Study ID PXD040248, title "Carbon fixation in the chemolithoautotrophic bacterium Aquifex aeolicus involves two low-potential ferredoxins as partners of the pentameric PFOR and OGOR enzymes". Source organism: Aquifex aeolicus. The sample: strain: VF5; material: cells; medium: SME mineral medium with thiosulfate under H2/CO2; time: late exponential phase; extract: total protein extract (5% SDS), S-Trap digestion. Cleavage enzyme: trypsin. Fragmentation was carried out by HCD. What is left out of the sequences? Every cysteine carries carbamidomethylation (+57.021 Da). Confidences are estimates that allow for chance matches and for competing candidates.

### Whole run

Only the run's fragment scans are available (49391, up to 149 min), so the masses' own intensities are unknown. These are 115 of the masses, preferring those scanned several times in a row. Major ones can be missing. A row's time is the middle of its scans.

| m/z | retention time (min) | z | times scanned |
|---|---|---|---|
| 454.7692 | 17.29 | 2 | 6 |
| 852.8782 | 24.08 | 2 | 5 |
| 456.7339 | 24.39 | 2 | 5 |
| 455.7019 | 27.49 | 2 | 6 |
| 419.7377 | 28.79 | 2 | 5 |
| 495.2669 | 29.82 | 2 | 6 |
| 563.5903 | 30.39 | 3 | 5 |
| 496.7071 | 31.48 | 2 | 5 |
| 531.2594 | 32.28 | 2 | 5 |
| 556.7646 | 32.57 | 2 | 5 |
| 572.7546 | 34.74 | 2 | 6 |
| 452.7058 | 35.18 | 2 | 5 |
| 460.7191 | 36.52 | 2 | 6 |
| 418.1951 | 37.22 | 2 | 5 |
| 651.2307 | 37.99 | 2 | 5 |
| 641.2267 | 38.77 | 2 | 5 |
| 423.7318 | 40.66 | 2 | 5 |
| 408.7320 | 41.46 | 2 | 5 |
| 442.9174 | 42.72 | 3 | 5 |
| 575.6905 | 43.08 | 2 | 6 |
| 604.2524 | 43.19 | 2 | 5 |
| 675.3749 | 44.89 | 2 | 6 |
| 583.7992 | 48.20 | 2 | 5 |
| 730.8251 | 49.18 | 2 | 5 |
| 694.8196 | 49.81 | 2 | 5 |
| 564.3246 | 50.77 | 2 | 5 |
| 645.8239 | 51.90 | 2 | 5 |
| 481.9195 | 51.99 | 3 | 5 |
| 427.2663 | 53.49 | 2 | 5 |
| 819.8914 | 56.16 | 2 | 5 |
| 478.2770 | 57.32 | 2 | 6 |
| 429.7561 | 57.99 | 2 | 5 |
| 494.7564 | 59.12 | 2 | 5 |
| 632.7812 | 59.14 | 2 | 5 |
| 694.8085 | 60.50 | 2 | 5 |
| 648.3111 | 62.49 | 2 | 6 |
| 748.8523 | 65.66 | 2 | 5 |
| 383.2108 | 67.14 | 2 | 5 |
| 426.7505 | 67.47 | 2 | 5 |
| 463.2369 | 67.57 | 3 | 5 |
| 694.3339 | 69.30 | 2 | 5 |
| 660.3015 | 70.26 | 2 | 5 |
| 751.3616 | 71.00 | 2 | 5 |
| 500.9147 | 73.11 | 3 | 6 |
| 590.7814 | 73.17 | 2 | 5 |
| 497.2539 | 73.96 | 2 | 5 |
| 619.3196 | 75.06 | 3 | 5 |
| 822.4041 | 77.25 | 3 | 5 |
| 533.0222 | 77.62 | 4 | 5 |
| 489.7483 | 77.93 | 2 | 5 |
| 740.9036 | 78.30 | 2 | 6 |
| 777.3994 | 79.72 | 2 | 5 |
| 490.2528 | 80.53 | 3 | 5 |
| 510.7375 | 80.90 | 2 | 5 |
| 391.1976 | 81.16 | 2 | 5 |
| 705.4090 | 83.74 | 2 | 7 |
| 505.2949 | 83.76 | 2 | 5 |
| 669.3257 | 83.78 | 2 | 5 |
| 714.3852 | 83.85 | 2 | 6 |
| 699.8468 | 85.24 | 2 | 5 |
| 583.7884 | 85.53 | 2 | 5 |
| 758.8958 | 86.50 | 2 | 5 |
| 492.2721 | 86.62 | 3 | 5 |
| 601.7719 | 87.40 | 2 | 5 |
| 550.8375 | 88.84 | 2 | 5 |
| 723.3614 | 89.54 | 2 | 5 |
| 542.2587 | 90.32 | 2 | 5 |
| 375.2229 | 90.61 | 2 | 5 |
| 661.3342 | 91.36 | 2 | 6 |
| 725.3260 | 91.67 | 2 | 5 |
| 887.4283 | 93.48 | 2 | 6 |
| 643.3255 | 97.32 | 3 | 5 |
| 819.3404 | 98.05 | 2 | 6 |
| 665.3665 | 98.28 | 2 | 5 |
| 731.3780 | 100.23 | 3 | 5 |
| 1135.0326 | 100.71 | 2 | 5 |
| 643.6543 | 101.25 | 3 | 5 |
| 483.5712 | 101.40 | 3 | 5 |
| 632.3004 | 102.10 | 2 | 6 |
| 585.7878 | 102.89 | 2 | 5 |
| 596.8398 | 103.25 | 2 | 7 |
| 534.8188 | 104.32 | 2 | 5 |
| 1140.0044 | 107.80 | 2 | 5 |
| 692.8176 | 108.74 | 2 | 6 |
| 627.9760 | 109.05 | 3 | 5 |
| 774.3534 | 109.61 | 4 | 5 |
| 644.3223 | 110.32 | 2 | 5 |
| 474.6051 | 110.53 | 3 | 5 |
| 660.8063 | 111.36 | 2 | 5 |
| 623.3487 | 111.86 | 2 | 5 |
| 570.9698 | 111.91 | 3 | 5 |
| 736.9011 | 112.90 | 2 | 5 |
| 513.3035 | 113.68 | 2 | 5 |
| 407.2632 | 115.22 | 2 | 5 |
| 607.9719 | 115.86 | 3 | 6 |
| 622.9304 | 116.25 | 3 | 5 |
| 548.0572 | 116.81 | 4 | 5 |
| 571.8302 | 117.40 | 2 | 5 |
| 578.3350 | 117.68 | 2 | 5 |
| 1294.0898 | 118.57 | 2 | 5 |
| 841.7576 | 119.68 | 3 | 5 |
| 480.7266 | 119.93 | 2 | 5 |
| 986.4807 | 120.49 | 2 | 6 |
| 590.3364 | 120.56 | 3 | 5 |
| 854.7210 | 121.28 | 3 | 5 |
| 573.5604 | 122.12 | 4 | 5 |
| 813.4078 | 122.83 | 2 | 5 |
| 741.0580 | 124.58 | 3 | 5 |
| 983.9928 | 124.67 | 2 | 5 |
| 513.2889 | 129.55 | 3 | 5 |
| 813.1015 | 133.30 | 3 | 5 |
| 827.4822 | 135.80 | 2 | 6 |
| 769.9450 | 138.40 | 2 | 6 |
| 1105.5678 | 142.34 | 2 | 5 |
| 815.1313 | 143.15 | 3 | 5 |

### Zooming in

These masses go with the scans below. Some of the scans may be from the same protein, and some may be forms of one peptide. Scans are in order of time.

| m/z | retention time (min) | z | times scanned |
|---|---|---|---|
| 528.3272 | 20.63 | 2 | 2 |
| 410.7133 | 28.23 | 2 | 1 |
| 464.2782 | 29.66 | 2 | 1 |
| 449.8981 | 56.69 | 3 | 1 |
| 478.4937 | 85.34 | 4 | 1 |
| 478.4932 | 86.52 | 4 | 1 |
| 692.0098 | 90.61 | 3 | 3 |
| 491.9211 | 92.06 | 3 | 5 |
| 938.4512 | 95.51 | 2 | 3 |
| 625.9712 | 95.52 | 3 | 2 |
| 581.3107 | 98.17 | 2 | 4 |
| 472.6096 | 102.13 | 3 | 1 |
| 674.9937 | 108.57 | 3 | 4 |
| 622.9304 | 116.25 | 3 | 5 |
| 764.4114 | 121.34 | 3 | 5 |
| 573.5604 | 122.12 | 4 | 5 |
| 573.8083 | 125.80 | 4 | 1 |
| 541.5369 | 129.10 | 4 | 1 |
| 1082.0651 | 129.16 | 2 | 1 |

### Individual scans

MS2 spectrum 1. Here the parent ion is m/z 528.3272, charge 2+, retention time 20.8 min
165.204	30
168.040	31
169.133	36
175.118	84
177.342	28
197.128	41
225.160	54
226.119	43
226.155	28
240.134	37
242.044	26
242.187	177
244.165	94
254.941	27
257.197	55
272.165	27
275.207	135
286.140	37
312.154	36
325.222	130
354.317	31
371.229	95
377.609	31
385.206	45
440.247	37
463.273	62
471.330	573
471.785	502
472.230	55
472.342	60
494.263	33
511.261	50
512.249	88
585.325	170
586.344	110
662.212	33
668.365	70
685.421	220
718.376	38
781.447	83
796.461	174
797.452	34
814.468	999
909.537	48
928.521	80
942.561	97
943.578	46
Shortlist:
  IKEVDPVKK, almost certain, 99%
Peak identities:
mz,ion
169.133,int. PV-CO
197.128,int. PV
225.160,b2-NH3
242.187,b2
257.197,y2-H2O
275.207,y2
312.154,int. VDP
325.222,int. PVK
371.229,b3
440.247,int. DPVK
463.273,y8-NH3++
471.330,y4
471.785,y8++
585.325,b5
685.421,y6
781.447,b7
796.461,y7-H2O
814.468,y7
909.537,b8
942.561,y8

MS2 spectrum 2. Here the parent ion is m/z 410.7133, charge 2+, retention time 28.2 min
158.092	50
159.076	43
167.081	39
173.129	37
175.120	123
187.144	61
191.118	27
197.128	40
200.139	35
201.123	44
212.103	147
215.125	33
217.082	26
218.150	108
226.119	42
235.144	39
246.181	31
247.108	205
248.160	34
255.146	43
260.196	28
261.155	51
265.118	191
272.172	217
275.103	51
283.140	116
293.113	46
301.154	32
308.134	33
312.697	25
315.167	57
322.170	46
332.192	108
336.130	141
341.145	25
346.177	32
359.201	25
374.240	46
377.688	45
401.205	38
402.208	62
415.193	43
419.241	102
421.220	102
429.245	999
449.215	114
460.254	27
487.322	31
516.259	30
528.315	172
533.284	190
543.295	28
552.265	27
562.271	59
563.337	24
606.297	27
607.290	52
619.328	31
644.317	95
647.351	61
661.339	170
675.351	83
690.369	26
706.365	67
Shortlist:
  EYVPNAK, highly likely, 90%
Peak identities:
mz,ion
200.139,y2-H2O
201.123,y2-NH3
215.125,y4++
218.150,y2
265.118,a2
275.103,b2-H2O
283.140,int. PNA
293.113,b2
315.167,y3-NH3
332.192,y3
429.245,y4
528.315,y5

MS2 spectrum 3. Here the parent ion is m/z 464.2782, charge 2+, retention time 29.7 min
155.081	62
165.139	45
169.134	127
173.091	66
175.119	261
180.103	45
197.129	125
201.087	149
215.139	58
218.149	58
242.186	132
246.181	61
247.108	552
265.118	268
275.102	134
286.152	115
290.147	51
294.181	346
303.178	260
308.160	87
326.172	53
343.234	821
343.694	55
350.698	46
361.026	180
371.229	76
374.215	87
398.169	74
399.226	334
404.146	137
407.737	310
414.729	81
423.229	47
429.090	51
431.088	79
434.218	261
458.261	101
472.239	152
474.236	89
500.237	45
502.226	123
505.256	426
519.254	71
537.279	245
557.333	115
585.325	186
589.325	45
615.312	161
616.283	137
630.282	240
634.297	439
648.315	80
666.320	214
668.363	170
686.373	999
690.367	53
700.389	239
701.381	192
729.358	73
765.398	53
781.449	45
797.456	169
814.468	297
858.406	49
Relative to scan 1, the neutral mass is about 128.10 Da lighter. Recurring here: scan 1's b2, b3, b5 and b7. Shifted by that mass, divided by the ion's charge: scan 1's y4 to 343.234 (y3 here), y6 to 557.333 (y5 here), y7 to 686.373 (y6 here), y8 to 814.468 (y7 here), y8++ to 407.737 (y7++ here).
Shortlist:
  IKEVDPVK, almost certain, 99%
Peak identities:
mz,ion
242.186,b2
246.181,y2
343.234,y3
343.694,y6++
371.229,b3
399.226,y7-NH3++
407.737,y7++
458.261,y4
472.239,int. KEVD
557.333,y5
585.325,b5
668.363,y6-H2O
686.373,y6
781.449,b7
814.468,y7

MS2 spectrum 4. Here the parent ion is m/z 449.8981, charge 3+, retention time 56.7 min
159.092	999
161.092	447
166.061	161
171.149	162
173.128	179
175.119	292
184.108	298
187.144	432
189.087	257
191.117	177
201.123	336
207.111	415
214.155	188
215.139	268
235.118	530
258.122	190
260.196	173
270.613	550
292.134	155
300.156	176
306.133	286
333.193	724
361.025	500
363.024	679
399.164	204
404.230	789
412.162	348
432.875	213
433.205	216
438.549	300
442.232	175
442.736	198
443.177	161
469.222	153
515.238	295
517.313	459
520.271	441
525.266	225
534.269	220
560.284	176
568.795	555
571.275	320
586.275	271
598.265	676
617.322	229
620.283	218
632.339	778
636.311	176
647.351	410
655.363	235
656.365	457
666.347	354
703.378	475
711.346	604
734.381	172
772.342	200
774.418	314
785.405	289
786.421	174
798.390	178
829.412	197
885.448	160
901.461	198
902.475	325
Shortlist:
  NPPHQAADIAWK, almost certain, 99%
Peak identities:
mz,ion
159.092,immonium W
184.108,a2
300.156,int. ADI
333.193,y2
404.230,y3
442.736,y8-H2O++
517.313,y4
520.271,y9++
560.284,y10-NH3++
568.795,y10++
617.322,y11++
620.283,int. PHQAAD
632.339,y5
703.378,y6
774.418,y7
885.448,y8-NH3
902.475,y8

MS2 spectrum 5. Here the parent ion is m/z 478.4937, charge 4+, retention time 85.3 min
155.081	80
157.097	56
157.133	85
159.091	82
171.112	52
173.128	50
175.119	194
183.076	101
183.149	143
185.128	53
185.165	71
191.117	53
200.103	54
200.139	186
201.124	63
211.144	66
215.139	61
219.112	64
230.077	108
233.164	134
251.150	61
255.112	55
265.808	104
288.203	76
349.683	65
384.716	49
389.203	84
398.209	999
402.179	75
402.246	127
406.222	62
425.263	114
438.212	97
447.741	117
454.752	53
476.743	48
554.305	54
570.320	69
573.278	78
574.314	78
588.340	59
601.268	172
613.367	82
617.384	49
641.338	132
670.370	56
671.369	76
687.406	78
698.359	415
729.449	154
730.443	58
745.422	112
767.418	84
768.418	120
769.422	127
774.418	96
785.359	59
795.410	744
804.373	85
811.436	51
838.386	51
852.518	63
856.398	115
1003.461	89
Shortlist:
  AQTHYPSAFIPGSEHLR, almost certain, 99%
Peak identities:
mz,ion
155.081,int. PG
175.119,y1
183.076,b2-NH3
183.149,int. IP-CO
191.117,int. AF-CO
200.103,b2
211.144,int. IP
219.112,int. AF
251.150,int. HL
265.808,y7+++
288.203,y2
349.683,y6++
389.203,y7-H2O++
398.209,y7++
402.179,int. THY
425.263,y3
438.212,b4
454.752,y8++
554.305,y4
573.278,a5
601.268,b5
641.338,y5
698.359,y6
785.359,b7
795.410,y7
838.386,b8-H2O
856.398,b8
1003.461,b9

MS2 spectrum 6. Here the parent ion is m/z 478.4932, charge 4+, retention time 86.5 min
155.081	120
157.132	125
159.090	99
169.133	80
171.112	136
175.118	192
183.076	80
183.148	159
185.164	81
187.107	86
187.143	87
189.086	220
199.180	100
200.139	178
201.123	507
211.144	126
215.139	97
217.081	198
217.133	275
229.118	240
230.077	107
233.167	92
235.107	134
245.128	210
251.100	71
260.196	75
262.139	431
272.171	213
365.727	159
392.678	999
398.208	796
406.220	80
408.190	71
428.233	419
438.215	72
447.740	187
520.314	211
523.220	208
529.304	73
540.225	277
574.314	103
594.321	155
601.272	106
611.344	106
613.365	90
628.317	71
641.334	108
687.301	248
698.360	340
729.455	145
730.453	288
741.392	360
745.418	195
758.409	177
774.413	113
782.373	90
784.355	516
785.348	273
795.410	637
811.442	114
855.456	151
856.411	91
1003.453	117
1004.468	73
Same precursor as scan 5. The peaks in common include scan 5's b7, b8, b9, y1, y5, y6, y7 and y7++.
Shortlist:
  AQTHYPSAFIPGSEHLR, almost certain, 99%
Peak identities:
mz,ion
175.118,y1
183.076,b2-NH3
398.208,y7++
438.215,b4
601.272,b5
641.334,y5
698.360,y6
785.348,b7
795.410,y7
856.411,b8
1003.453,b9

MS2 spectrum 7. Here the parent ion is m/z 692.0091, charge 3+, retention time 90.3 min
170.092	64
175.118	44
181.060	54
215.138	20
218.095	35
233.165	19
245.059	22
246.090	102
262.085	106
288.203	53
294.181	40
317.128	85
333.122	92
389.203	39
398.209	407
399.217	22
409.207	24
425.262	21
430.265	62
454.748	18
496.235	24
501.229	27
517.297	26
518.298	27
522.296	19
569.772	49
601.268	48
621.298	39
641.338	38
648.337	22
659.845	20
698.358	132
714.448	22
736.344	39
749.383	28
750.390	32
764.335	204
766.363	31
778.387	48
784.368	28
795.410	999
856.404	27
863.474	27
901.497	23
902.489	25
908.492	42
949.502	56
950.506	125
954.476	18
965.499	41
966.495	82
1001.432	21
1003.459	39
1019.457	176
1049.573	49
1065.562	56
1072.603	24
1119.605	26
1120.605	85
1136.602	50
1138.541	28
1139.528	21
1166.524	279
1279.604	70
Against scan 5, this peptide measures about 163.06 Da heavier. The peaks in common include scan 5's y1, y2, y3, y5, y6, y7, y7++ and y8++. Moved by the same mass: that scan's b4 to 601.268 (b5 here), b5 to 764.335 (b6 here), b8 to 1019.457 (b9 here), b9 to 1166.524 (b10 here).
Shortlist:
  YAQTHYPSAFIPGSEHLR, almost certain, 99%
Peak identities:
mz,ion
175.118,y1
288.203,y2
389.203,y7-H2O++
398.209,y7++
425.262,y3
454.748,y8++
501.229,b9-H2O++
601.268,b5
621.298,int. PGSEHL
641.338,y5
698.358,y6
736.344,a6
764.335,b6
778.387,y7-NH3
795.410,y7
908.492,y8
1019.457,b9
1166.524,b10
1279.604,b11
Probable second peptide in the scan: NM(ox)AVSLTMSPSVK (2+), giving b2 262.085, b3 333.122, y4 430.265, y5 517.297, y6 648.337, y7 749.383, y9 949.502, y11 1119.605

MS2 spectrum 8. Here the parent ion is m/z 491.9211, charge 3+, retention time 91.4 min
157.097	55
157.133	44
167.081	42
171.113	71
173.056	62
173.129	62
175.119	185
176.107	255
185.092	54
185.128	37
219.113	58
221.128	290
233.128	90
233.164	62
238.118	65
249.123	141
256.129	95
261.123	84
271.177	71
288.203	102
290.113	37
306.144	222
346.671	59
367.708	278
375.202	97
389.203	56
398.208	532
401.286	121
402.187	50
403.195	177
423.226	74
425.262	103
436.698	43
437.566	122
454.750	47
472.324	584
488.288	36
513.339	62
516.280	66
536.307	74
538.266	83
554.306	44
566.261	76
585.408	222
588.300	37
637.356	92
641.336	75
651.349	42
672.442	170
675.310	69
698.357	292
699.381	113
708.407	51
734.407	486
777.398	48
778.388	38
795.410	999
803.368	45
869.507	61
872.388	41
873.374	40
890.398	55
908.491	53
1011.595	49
Relative to scan 6, the neutral mass is about 437.20 Da lighter. The peaks in common include scan 6's y1, y5, y6, y7 and y7++. Shifted by that mass: that scan's b9 to 566.261 (b5 here).
Shortlist:
  YPSAFIPGSEHLR, almost certain, 99%
Peak identities:
mz,ion
175.119,y1
233.128,a2
238.118,int. PSA-H2O
256.129,int. PSA
261.123,b2
271.177,y2-NH3
288.203,y2
306.144,int. SAF
389.203,y7-H2O++
398.208,y7++
403.195,int. PSAF
425.262,y3
437.566,y12+++
454.750,y8++
516.280,int. PSAFI
538.266,a5
554.306,y4
566.261,b5
641.336,y5
698.357,y6
777.398,y7-H2O
778.388,y7-NH3
795.410,y7
908.491,y8

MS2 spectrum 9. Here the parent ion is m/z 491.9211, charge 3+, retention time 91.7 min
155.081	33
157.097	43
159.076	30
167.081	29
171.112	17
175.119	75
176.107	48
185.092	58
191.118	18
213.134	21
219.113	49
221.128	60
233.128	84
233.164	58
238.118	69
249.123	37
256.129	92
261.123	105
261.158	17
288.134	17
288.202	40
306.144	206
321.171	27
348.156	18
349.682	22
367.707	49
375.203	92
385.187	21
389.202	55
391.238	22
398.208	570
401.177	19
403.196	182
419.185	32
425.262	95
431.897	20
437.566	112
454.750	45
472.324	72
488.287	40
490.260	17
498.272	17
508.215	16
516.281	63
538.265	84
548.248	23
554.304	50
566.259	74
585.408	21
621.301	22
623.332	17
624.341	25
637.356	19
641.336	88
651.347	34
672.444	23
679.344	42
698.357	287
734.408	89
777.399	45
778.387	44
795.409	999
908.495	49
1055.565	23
The same precursor as scan 8 and at about the same time. Shared peaks include scan 8's y4, y5, y6, y7, y7++, y8, y8++ and y12+++.
Shortlist:
  YPSAFIPGSEHLR, almost certain, 99%
Peak identities:
mz,ion
155.081,int. PG
157.097,int. PS-CO
159.076,int. SA
167.081,int. PS-H2O
175.119,y1
185.092,int. PS
191.118,int. AF-CO
213.134,y3++
219.113,int. AF
233.128,a2
233.164,int. FI-CO
238.118,int. PSA-H2O
256.129,int. PSA
261.123,b2
261.158,int. FI
288.134,int. SAF-H2O
288.202,y2
306.144,int. SAF
321.171,y5++
348.156,b3
349.682,y6++
389.202,y7-H2O++
398.208,y7++
401.177,b4-H2O
403.196,int. PSAF
425.262,y3
437.566,y12+++
454.750,y8++
508.215,int. PGSEH
516.281,int. PSAFI
538.265,a5
548.248,b5-H2O
554.304,y4
566.259,b5
621.301,int. PGSEHL
641.336,y5
651.347,a6
679.344,b6
698.357,y6
777.399,y7-H2O
778.387,y7-NH3
795.409,y7
908.495,y8
1055.565,y9

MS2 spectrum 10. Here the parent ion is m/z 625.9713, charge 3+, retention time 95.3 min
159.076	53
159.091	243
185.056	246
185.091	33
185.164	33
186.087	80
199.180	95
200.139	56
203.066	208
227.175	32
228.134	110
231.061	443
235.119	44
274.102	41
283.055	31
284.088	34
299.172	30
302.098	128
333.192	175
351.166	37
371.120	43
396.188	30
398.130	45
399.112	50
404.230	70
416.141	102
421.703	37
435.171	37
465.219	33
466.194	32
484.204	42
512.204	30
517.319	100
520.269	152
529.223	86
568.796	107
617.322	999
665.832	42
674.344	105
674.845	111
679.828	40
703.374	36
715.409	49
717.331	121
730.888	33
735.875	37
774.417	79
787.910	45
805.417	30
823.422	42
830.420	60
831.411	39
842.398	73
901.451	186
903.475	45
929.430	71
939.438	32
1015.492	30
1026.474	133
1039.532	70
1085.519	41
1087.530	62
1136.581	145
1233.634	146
Compared with scan 4, this peptide measures about 528.22 Da heavier. Shared peaks include that scan's y2, y3, y4, y6, y7, y9++, y10++ and y11++.
Shortlist:
  DDANLNPPHQAADIAWK, almost certain, 99%
Peak identities:
mz,ion
159.091,immonium W
186.087,int. AN
200.139,int. NL-CO
203.066,a2
228.134,int. NL
231.061,b2
235.119,int. PH
274.102,a3
284.088,b3-H2O
299.172,int. ANL
302.098,b3
333.192,y2
398.130,b4-H2O
399.112,b4-NH3
404.230,y3
416.141,b4
512.204,b5-NH3
517.319,y4
520.269,y9++
529.223,b5
568.796,y10++
617.322,y11++
665.832,y12-NH3++
674.344,y12++
674.845,y12++ isotope
703.374,y6
730.888,y13++
774.417,y7
787.910,y14++
823.422,y15++
1039.532,y9
1136.581,y10
1233.634,y11

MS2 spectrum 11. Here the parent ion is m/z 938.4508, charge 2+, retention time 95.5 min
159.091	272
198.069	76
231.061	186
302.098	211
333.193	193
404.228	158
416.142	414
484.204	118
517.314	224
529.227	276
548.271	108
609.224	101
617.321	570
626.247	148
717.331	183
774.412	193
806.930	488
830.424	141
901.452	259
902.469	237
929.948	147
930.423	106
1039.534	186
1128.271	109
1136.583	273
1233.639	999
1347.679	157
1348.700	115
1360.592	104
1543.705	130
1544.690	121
The same neutral mass as scan 10, in a different charge state and at about the same time. Recurring here: that scan's y2, y3, y4, y7, y9, y10, y11 and y11++.
Shortlist:
  DDANLNPPHQAADIAWK, almost certain, 99%
Peak identities:
mz,ion
159.091,immonium W
231.061,b2
302.098,b3
333.193,y2
404.228,y3
416.142,b4
517.314,y4
529.227,b5
617.321,y11++
626.247,b6-NH3
774.412,y7
902.469,y8
929.948,prec-NH3++
1039.534,y9
1136.583,y10
1233.639,y11
1347.679,y12
1543.705,b15

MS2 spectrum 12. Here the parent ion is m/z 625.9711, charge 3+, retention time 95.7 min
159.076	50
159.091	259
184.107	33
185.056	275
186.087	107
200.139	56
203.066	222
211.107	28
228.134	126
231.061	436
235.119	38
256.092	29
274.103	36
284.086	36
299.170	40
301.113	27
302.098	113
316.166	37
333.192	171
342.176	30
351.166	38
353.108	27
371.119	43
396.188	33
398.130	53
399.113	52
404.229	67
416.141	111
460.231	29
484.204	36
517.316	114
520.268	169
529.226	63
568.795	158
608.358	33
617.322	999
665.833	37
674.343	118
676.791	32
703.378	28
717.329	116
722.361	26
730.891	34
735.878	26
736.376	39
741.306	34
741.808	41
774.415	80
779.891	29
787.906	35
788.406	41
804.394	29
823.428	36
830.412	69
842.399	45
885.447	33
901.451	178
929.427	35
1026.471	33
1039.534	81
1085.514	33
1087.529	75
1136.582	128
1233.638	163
Same precursor as scan 10 and at about the same time. The peaks in common include scan 10's y10, y10++, y11, y11++, y12++, y13++, y14++ and y15++.
Shortlist:
  DDANLNPPHQAADIAWK, almost certain, 99%
Peak identities:
mz,ion
159.091,immonium W
186.087,int. AN
200.139,int. NL-CO
203.066,a2
228.134,int. NL
231.061,b2
235.119,int. PH
274.103,a3
284.086,b3-H2O
299.170,int. ANL
301.113,int. DAN
302.098,b3
316.166,y2-NH3
333.192,y2
342.176,int. NLN
398.130,b4-H2O
399.113,b4-NH3
404.229,y3
416.141,b4
460.231,int. PPHQ
517.316,y4
520.268,y9++
529.226,b5
568.795,y10++
617.322,y11++
665.833,y12-NH3++
674.343,y12++
703.378,y6
730.891,y13++
774.415,y7
787.906,y14++
788.406,y14++ isotope
823.428,y15++
885.447,y8-NH3
1039.534,y9
1136.582,y10
1233.638,y11

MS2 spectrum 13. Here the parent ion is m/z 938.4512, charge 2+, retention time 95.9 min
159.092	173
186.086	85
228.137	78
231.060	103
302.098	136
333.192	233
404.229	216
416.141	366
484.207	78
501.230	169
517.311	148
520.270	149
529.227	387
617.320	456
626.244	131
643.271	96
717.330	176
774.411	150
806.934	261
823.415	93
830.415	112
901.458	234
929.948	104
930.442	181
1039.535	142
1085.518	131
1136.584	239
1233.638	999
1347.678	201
Same precursor as scan 11 and at about the same time. Recurring here: scan 11's y3, y4, y7, y9, y10, y11, y11++ and y12.
Shortlist:
  DDANLNPPHQAADIAWK, almost certain, 99%
Peak identities:
mz,ion
159.092,immonium W
186.086,int. AN
231.060,b2
302.098,b3
333.192,y2
404.229,y3
416.141,b4
501.230,a5
517.311,y4
520.270,y9++
529.227,b5
617.320,y11++
626.244,b6-NH3
643.271,b6
774.411,y7
929.948,prec-NH3++
930.442,prec-NH3++ isotope
1039.535,y9
1136.584,y10
1233.638,y11
1347.678,y12

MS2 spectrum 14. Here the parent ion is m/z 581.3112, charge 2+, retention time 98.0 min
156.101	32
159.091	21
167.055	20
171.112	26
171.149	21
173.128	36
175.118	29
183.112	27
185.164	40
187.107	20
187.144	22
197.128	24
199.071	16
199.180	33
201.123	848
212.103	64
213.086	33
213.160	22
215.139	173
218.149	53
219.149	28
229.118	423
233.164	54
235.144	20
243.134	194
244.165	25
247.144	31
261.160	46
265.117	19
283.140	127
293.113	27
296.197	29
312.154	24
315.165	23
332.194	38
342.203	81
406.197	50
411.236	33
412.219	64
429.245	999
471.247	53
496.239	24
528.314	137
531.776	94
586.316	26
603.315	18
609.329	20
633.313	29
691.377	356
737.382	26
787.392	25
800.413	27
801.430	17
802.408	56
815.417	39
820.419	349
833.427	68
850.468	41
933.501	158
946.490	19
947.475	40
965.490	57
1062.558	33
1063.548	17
Against scan 2, this peptide measures about 341.20 Da heavier. The peaks in common include that scan's y2, y3, y4 and y5.
Shortlist:
  DIIEYVPNAK, almost certain, 99%
Peak identities:
mz,ion
197.128,int. VP
201.123,a2
212.103,int. PN
215.139,int. IE-CO
218.149,y2
229.118,b2
243.134,int. IE
265.117,int. EY-CO
283.140,int. PNA
293.113,int. EY
315.165,y3-NH3
332.194,y3
342.203,b3
406.197,int. IEY
411.236,y4-H2O
412.219,y4-NH3
429.245,y4
471.247,b4
528.314,y5
691.377,y6
802.408,y7-H2O
820.419,y7
933.501,y8

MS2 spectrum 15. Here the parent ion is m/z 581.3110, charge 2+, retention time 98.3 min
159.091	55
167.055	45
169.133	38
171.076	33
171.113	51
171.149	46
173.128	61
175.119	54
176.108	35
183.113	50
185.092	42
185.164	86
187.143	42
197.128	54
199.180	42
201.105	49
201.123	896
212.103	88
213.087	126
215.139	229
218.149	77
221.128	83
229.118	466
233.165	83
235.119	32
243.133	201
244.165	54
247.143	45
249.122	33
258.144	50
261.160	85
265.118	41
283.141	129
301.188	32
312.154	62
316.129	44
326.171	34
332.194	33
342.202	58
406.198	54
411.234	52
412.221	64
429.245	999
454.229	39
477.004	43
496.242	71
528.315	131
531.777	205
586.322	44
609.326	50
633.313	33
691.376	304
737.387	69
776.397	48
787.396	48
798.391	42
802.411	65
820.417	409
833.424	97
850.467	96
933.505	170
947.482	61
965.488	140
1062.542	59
Same precursor as scan 14 and at about the same time. The peaks in common include scan 14's b3, y2, y3, y4, y5, y6, y7 and y8.
Shortlist:
  DIIEYVPNAK, almost certain, 99%
Peak identities:
mz,ion
169.133,int. VP-CO
197.128,int. VP
201.123,a2
212.103,int. PN
215.139,int. IE-CO
218.149,y2
229.118,b2
243.133,int. IE
283.141,int. PNA
332.194,y3
342.202,b3
406.198,int. IEY
411.234,y4-H2O
412.221,y4-NH3
429.245,y4
528.315,y5
691.376,y6
802.411,y7-H2O
820.417,y7
933.505,y8

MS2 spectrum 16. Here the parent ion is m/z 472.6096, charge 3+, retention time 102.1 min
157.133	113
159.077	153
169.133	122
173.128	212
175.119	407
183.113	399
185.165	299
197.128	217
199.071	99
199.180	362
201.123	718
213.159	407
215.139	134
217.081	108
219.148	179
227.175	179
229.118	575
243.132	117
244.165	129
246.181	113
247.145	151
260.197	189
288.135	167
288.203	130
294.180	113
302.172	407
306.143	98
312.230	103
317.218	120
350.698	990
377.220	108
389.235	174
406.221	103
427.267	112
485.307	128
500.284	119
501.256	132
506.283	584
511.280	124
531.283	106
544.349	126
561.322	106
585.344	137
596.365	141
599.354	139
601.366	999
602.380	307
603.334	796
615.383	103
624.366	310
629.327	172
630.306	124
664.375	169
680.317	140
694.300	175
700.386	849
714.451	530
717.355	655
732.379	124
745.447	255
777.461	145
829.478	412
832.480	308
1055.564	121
Shortlist:
  GTFVLVVPPPPHR, almost certain, 99%
Peak identities:
mz,ion
159.077,b2
175.119,y1
288.135,b3-H2O
294.180,int. VPP
302.172,y5++
306.143,b3
312.230,int. VLV
350.698,y6++
500.284,b5-H2O
506.283,y4
599.354,b6-H2O
603.334,y5
700.386,y6

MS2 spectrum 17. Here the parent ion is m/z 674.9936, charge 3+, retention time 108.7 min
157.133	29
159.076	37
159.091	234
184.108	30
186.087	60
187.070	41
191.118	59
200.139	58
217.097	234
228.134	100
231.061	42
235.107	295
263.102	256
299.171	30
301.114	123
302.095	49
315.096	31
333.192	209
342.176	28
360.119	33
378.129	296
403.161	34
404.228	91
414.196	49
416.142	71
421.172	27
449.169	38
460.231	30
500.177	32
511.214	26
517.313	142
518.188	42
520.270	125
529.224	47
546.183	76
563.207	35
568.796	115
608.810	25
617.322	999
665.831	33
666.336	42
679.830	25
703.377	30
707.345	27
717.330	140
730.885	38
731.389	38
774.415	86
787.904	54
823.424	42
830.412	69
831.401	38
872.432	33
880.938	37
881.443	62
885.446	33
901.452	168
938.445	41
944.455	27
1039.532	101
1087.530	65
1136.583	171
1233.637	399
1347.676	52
Relative to scan 10, the neutral mass is about 147.07 Da heavier. Recurring here: scan 10's y9++, y10, y10++, y11, y11++, y13++, y14++ and y15++. Moved by the same mass: that scan's b2 to 378.129 (b3 here), b3 to 449.169 (b4 here), b4 to 563.207 (b5 here).
Shortlist:
  FDDANLNPPHQAADIAWK, almost certain, 99%
Peak identities:
mz,ion
159.076,int. DA-CO
159.091,immonium W
186.087,int. AN
187.070,int. DA
200.139,int. NL-CO
228.134,int. NL
231.061,int. DD
235.107,a2
263.102,b2
299.171,int. ANL
301.114,int. DAN
302.095,int. DDA
333.192,y2
342.176,int. NLN
360.119,b3-H2O
378.129,b3
404.228,y3
414.196,int. DANL
416.142,int. DDAN
421.172,a4
449.169,b4
460.231,int. PPHQ
517.313,y4
520.270,y9++
546.183,b5-NH3
563.207,b5
568.796,y10++
608.810,y11-NH3++
617.322,y11++
665.831,y12-NH3++
666.336,y12-NH3++ isotope
703.377,y6
730.885,y13++
731.389,y13++ isotope
774.415,y7
787.904,y14++
823.424,y15++
872.432,y16-NH3++
880.938,y16++
881.443,y16++ isotope
885.446,y8-NH3
938.445,y17++
1039.532,y9
1136.583,y10
1233.637,y11
1347.676,y12

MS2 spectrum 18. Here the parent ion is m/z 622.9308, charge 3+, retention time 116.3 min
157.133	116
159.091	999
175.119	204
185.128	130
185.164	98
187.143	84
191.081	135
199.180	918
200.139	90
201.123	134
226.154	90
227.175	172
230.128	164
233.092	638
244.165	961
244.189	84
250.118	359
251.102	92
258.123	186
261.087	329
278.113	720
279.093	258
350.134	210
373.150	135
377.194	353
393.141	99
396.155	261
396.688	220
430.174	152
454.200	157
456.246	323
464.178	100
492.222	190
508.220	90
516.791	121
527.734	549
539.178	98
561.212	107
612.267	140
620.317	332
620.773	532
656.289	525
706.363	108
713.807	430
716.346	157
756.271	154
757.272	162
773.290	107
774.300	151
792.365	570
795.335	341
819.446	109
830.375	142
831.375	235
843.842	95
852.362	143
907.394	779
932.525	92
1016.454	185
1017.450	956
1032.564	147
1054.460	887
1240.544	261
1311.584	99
Shortlist:
  YNYDAWFN(deam)GDKDMAR, almost certain, 99%
Peak identities:
mz,ion
159.091,immonium W
175.119,y1
230.128,int. AW-CO
250.118,a2
258.123,int. AW
261.087,b2-NH3
278.113,b2
350.134,int. YDA
373.150,int. DAW
377.194,y3
393.141,int. NYD
396.688,y7++
454.200,y8++
464.178,int. NYDA
492.222,y4
527.734,y9++
539.178,b4-NH3
612.267,y10-NH3++
620.317,y5
620.773,y10++
656.289,y11++
713.807,y12++
792.365,y7
795.335,y13++
843.842,y14-NH3++
852.362,y14++
907.394,y8
1054.460,y9
1240.544,y10
1311.584,y11

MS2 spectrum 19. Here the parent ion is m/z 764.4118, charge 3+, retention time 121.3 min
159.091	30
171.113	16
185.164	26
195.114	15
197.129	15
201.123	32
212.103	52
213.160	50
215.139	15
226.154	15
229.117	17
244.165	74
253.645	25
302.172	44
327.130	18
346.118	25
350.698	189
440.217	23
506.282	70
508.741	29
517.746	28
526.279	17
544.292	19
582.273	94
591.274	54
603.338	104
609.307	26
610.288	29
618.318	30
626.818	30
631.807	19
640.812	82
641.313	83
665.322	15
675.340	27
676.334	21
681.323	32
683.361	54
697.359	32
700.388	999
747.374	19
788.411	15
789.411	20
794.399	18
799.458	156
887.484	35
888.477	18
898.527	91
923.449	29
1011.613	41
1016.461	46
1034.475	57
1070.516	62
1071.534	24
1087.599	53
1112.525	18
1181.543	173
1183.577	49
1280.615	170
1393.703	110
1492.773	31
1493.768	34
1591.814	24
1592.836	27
Compared with scan 16, the neutral mass is about 875.41 Da heavier. The peaks in common include scan 16's y4, y5, y5++, y6 and y6++. Moved by the same mass: scan 16's b2 to 1034.475 (b9 here), b3 to 1181.543 (b10 here).
Shortlist:
  KVENFEEGTFVLVVPPPPHR, almost certain, 99%
Peak identities:
mz,ion
185.164,int. VL-CO
195.114,int. PP
197.129,int. VP
201.123,int. VE-CO
213.160,int. VL
229.117,int. VE
253.645,y4++
302.172,y5++
350.698,y6++
506.282,y4
508.741,b9-H2O++
517.746,b9++
526.279,int. PPPPH
582.273,b10-H2O++
591.274,b10++
603.338,y5
618.318,b5
631.807,b11-H2O++
640.812,b11++
641.313,b11++ isotope
683.361,y6-NH3
697.359,b12++
700.388,y6
747.374,b6
799.458,y7
898.527,y8
1011.613,y9
1016.461,b9-H2O
1034.475,b9
1181.543,b10
1280.615,b11
1393.703,b12
1492.773,b13
1493.768,b13 isotope
1591.814,b14

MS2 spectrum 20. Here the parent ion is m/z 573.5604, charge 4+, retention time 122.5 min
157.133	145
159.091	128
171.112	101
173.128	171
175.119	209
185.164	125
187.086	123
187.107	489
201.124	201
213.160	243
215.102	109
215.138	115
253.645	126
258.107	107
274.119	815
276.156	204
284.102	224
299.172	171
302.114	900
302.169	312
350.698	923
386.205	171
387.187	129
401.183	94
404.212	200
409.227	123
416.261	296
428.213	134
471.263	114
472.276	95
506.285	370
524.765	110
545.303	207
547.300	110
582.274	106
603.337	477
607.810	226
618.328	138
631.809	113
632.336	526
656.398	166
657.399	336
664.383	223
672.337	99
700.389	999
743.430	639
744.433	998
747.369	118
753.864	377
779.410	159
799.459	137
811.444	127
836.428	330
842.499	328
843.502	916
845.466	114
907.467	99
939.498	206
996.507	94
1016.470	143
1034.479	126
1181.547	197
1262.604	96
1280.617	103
The same neutral mass as scan 19, at another charge. The peaks in common include that scan's b11, y4, y4++, y5, y5++, y6, y6++ and y7.
Shortlist:
  KVENFEEGTFVLVVPPPPHR, almost certain, 99%
Peak identities:
mz,ion
175.119,y1
253.645,y4++
302.169,y5++
350.698,y6++
409.227,y3
506.285,y4
582.274,b10-H2O++
603.337,y5
618.328,b5
631.809,b11-H2O++
700.389,y6
747.369,b6
799.459,y7
1016.470,b9-H2O
1034.479,b9
1181.547,b10
1262.604,b11-H2O
1280.617,b11

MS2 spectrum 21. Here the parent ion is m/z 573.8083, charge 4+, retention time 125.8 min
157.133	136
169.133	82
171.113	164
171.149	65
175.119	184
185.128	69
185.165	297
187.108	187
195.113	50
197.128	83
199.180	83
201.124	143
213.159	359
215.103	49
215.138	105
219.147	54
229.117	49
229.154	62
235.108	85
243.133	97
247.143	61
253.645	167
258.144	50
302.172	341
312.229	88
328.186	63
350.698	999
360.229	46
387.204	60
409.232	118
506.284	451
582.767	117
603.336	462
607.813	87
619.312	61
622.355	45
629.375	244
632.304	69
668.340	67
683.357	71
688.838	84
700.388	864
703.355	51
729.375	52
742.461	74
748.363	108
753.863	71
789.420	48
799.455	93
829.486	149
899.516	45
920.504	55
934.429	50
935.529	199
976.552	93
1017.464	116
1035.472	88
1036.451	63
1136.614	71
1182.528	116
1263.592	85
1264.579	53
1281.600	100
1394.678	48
Compared with scan 19, this peptide measures about 0.99 Da heavier. Shared peaks include that scan's y4, y4++, y5, y5++, y6, y6++ and y7. Shifted by that mass: scan 19's b5 to 619.312, b6 to 748.363, b9 to 1035.472, b10 to 1182.528, b11 to 1281.600.
Shortlist:
  KVEN(deam)FEEGTFVLVVPPPPHR, highly likely, 85%
  anything else, less likely, 15%
Peak identities:
mz,ion
169.133,int. VP-CO
175.119,y1
185.165,int. VL-CO
195.113,int. PP
197.128,int. VP
201.124,int. VE-CO
213.159,int. VL
219.147,int. FV-CO
229.117,int. VE
247.143,int. FV
253.645,y4++
302.172,y5++
312.229,int. VLV
350.698,y6++
360.229,int. FVL
409.232,y3
506.284,y4
582.767,b10-H2O++
603.336,y5
619.312,b5
629.375,y11++
632.304,b11-H2O++
683.357,y6-NH3
688.838,b12-H2O++
700.388,y6
748.363,b6
799.455,y7
934.429,b8
1017.464,b9-H2O
1035.472,b9
1182.528,b10
1263.592,b11-H2O
1264.579,b11-NH3
1281.600,b11
1394.678,b12

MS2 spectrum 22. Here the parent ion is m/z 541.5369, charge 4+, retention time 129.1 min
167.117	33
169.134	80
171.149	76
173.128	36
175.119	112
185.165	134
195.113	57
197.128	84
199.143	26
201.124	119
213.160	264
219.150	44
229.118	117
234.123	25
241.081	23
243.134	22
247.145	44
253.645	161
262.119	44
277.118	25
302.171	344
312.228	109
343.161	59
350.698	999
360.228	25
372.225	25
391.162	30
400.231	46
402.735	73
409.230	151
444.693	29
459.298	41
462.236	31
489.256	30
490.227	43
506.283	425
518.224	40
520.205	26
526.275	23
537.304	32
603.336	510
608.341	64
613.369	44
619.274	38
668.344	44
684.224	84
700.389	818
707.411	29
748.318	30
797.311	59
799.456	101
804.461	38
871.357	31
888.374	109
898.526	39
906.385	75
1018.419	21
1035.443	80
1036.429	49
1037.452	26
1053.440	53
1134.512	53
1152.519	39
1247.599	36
Relative to scan 20, the neutral mass is about 128.09 Da lighter. Recurring here: scan 20's y3, y4, y4++, y5, y5++, y6, y6++ and y7. Moved by the same mass: that scan's b5 to 490.227 (b4 here), b6 to 619.274 (b5 here), b9 to 906.385 (b8 here), b11 to 1152.519 (b10 here).
Shortlist:
  VENFEEGTFVLVVPPPPHR, almost certain, 99%
Peak identities:
mz,ion
167.117,int. PP-CO
169.134,int. VP-CO
171.149,int. VV-CO
175.119,y1
185.165,int. VL-CO
195.113,int. PP
197.128,int. VP
199.143,int. VV
201.124,a2
213.160,int. VL
219.150,int. FV-CO
229.118,b2
234.123,int. NF-CO
247.145,int. FV
253.645,y4++
262.119,int. NF
277.118,int. FE
302.171,y5++
312.228,int. VLV
343.161,b3
350.698,y6++
360.228,int. FVL
391.162,int. ENF
400.231,y7++
409.230,y3
459.298,int. FVLV
462.236,a4
489.256,y4-NH3
490.227,b4
506.283,y4
520.205,int. ENFE
526.275,int. PPPPH
603.336,y5
619.274,b5
700.389,y6
748.318,b6
799.456,y7
888.374,b8-H2O
898.526,y8
906.385,b8
1035.443,b9-H2O
1036.429,b9-NH3
1134.512,b10-H2O
1152.519,b10
1247.599,b11-H2O

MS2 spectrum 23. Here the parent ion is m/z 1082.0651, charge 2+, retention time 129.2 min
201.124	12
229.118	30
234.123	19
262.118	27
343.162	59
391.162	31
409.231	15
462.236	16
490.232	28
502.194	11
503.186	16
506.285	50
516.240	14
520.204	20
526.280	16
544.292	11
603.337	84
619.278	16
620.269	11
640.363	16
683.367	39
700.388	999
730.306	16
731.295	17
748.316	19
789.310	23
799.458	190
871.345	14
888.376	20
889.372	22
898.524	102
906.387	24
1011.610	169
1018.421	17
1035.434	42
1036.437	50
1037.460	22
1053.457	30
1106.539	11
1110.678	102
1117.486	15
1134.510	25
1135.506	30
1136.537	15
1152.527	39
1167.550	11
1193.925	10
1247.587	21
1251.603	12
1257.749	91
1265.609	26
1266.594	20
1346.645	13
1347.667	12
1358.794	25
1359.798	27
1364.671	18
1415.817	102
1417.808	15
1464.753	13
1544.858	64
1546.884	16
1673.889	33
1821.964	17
The same neutral mass as scan 22, at another charge and at about the same time. The peaks in common include scan 22's b8, b10, y3, y4, y5, y6, y7 and y8.
Shortlist:
  VENFEEGTFVLVVPPPPHR, almost certain, 99%
Peak identities:
mz,ion
201.124,a2
229.118,b2
234.123,int. NF-CO
262.118,int. NF
343.162,b3
391.162,int. ENF
409.231,y3
462.236,a4
490.232,b4
506.285,y4
520.204,int. ENFE
526.280,int. PPPPH
603.337,y5
619.278,b5
683.367,y6-NH3
700.388,y6
730.306,b6-H2O
731.295,b6-NH3
748.316,b6
799.458,y7
888.376,b8-H2O
889.372,b8-H2O isotope
898.524,y8
906.387,b8
1011.610,y9
1035.434,b9-H2O
1036.437,b9-NH3
1053.457,b9
1110.678,y10
1134.510,b10-H2O
1135.506,b10-NH3
1152.527,b10
1247.587,b11-H2O
1257.749,y11
1265.609,b11
1358.794,y12
1359.798,y12 isotope
1364.671,b12
1415.817,y13
1544.858,y14
1673.889,y15

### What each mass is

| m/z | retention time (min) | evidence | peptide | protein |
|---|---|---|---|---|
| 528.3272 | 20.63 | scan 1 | IKEVDPVKK | dhsU |
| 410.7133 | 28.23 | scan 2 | EYVPNAK | dhsU |
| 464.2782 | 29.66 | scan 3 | IKEVDPVK | dhsU |
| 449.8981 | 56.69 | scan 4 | NPPHQAADIAWK | dhsU |
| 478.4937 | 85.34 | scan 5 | AQTHYPSAFIPGSEHLR | dhsU |
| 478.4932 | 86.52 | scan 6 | AQTHYPSAFIPGSEHLR | dhsU |
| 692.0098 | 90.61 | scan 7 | YAQTHYPSAFIPGSEHLR | dhsU |
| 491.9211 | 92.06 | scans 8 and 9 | YPSAFIPGSEHLR | dhsU |
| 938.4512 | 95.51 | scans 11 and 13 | DDANLNPPHQAADIAWK | dhsU |
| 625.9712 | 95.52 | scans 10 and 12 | DDANLNPPHQAADIAWK | dhsU |
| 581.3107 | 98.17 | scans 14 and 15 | DIIEYVPNAK | dhsU |
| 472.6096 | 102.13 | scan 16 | GTFVLVVPPPPHR | dhsU |
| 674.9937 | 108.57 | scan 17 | FDDANLNPPHQAADIAWK | dhsU |
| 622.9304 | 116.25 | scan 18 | YNYDAWFN(deam)GDKDMAR | dhsU |
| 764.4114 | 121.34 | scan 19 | KVENFEEGTFVLVVPPPPHR | dhsU |
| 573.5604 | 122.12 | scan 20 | KVENFEEGTFVLVVPPPPHR | dhsU |
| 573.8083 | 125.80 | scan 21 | KVEN(deam)FEEGTFVLVVPPPPHR | dhsU |
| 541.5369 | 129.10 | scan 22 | VENFEEGTFVLVVPPPPHR | dhsU |
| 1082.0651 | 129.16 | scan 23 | VENFEEGTFVLVVPPPPHR | dhsU |

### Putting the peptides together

- Scans 1, 2, 3, 4, 5, 6, 7, 8, 9, 10, 11, 12, 13, 14, 15, 16, 17, 18, 19, 20, 21, 22 and 23: 14 peptides of Flavocytochrome C sulfide dehydrogenase (dhsU, O66598). These scans cover residues 148-180, 184-203, 254-272 and 283-300 of its 436 residues.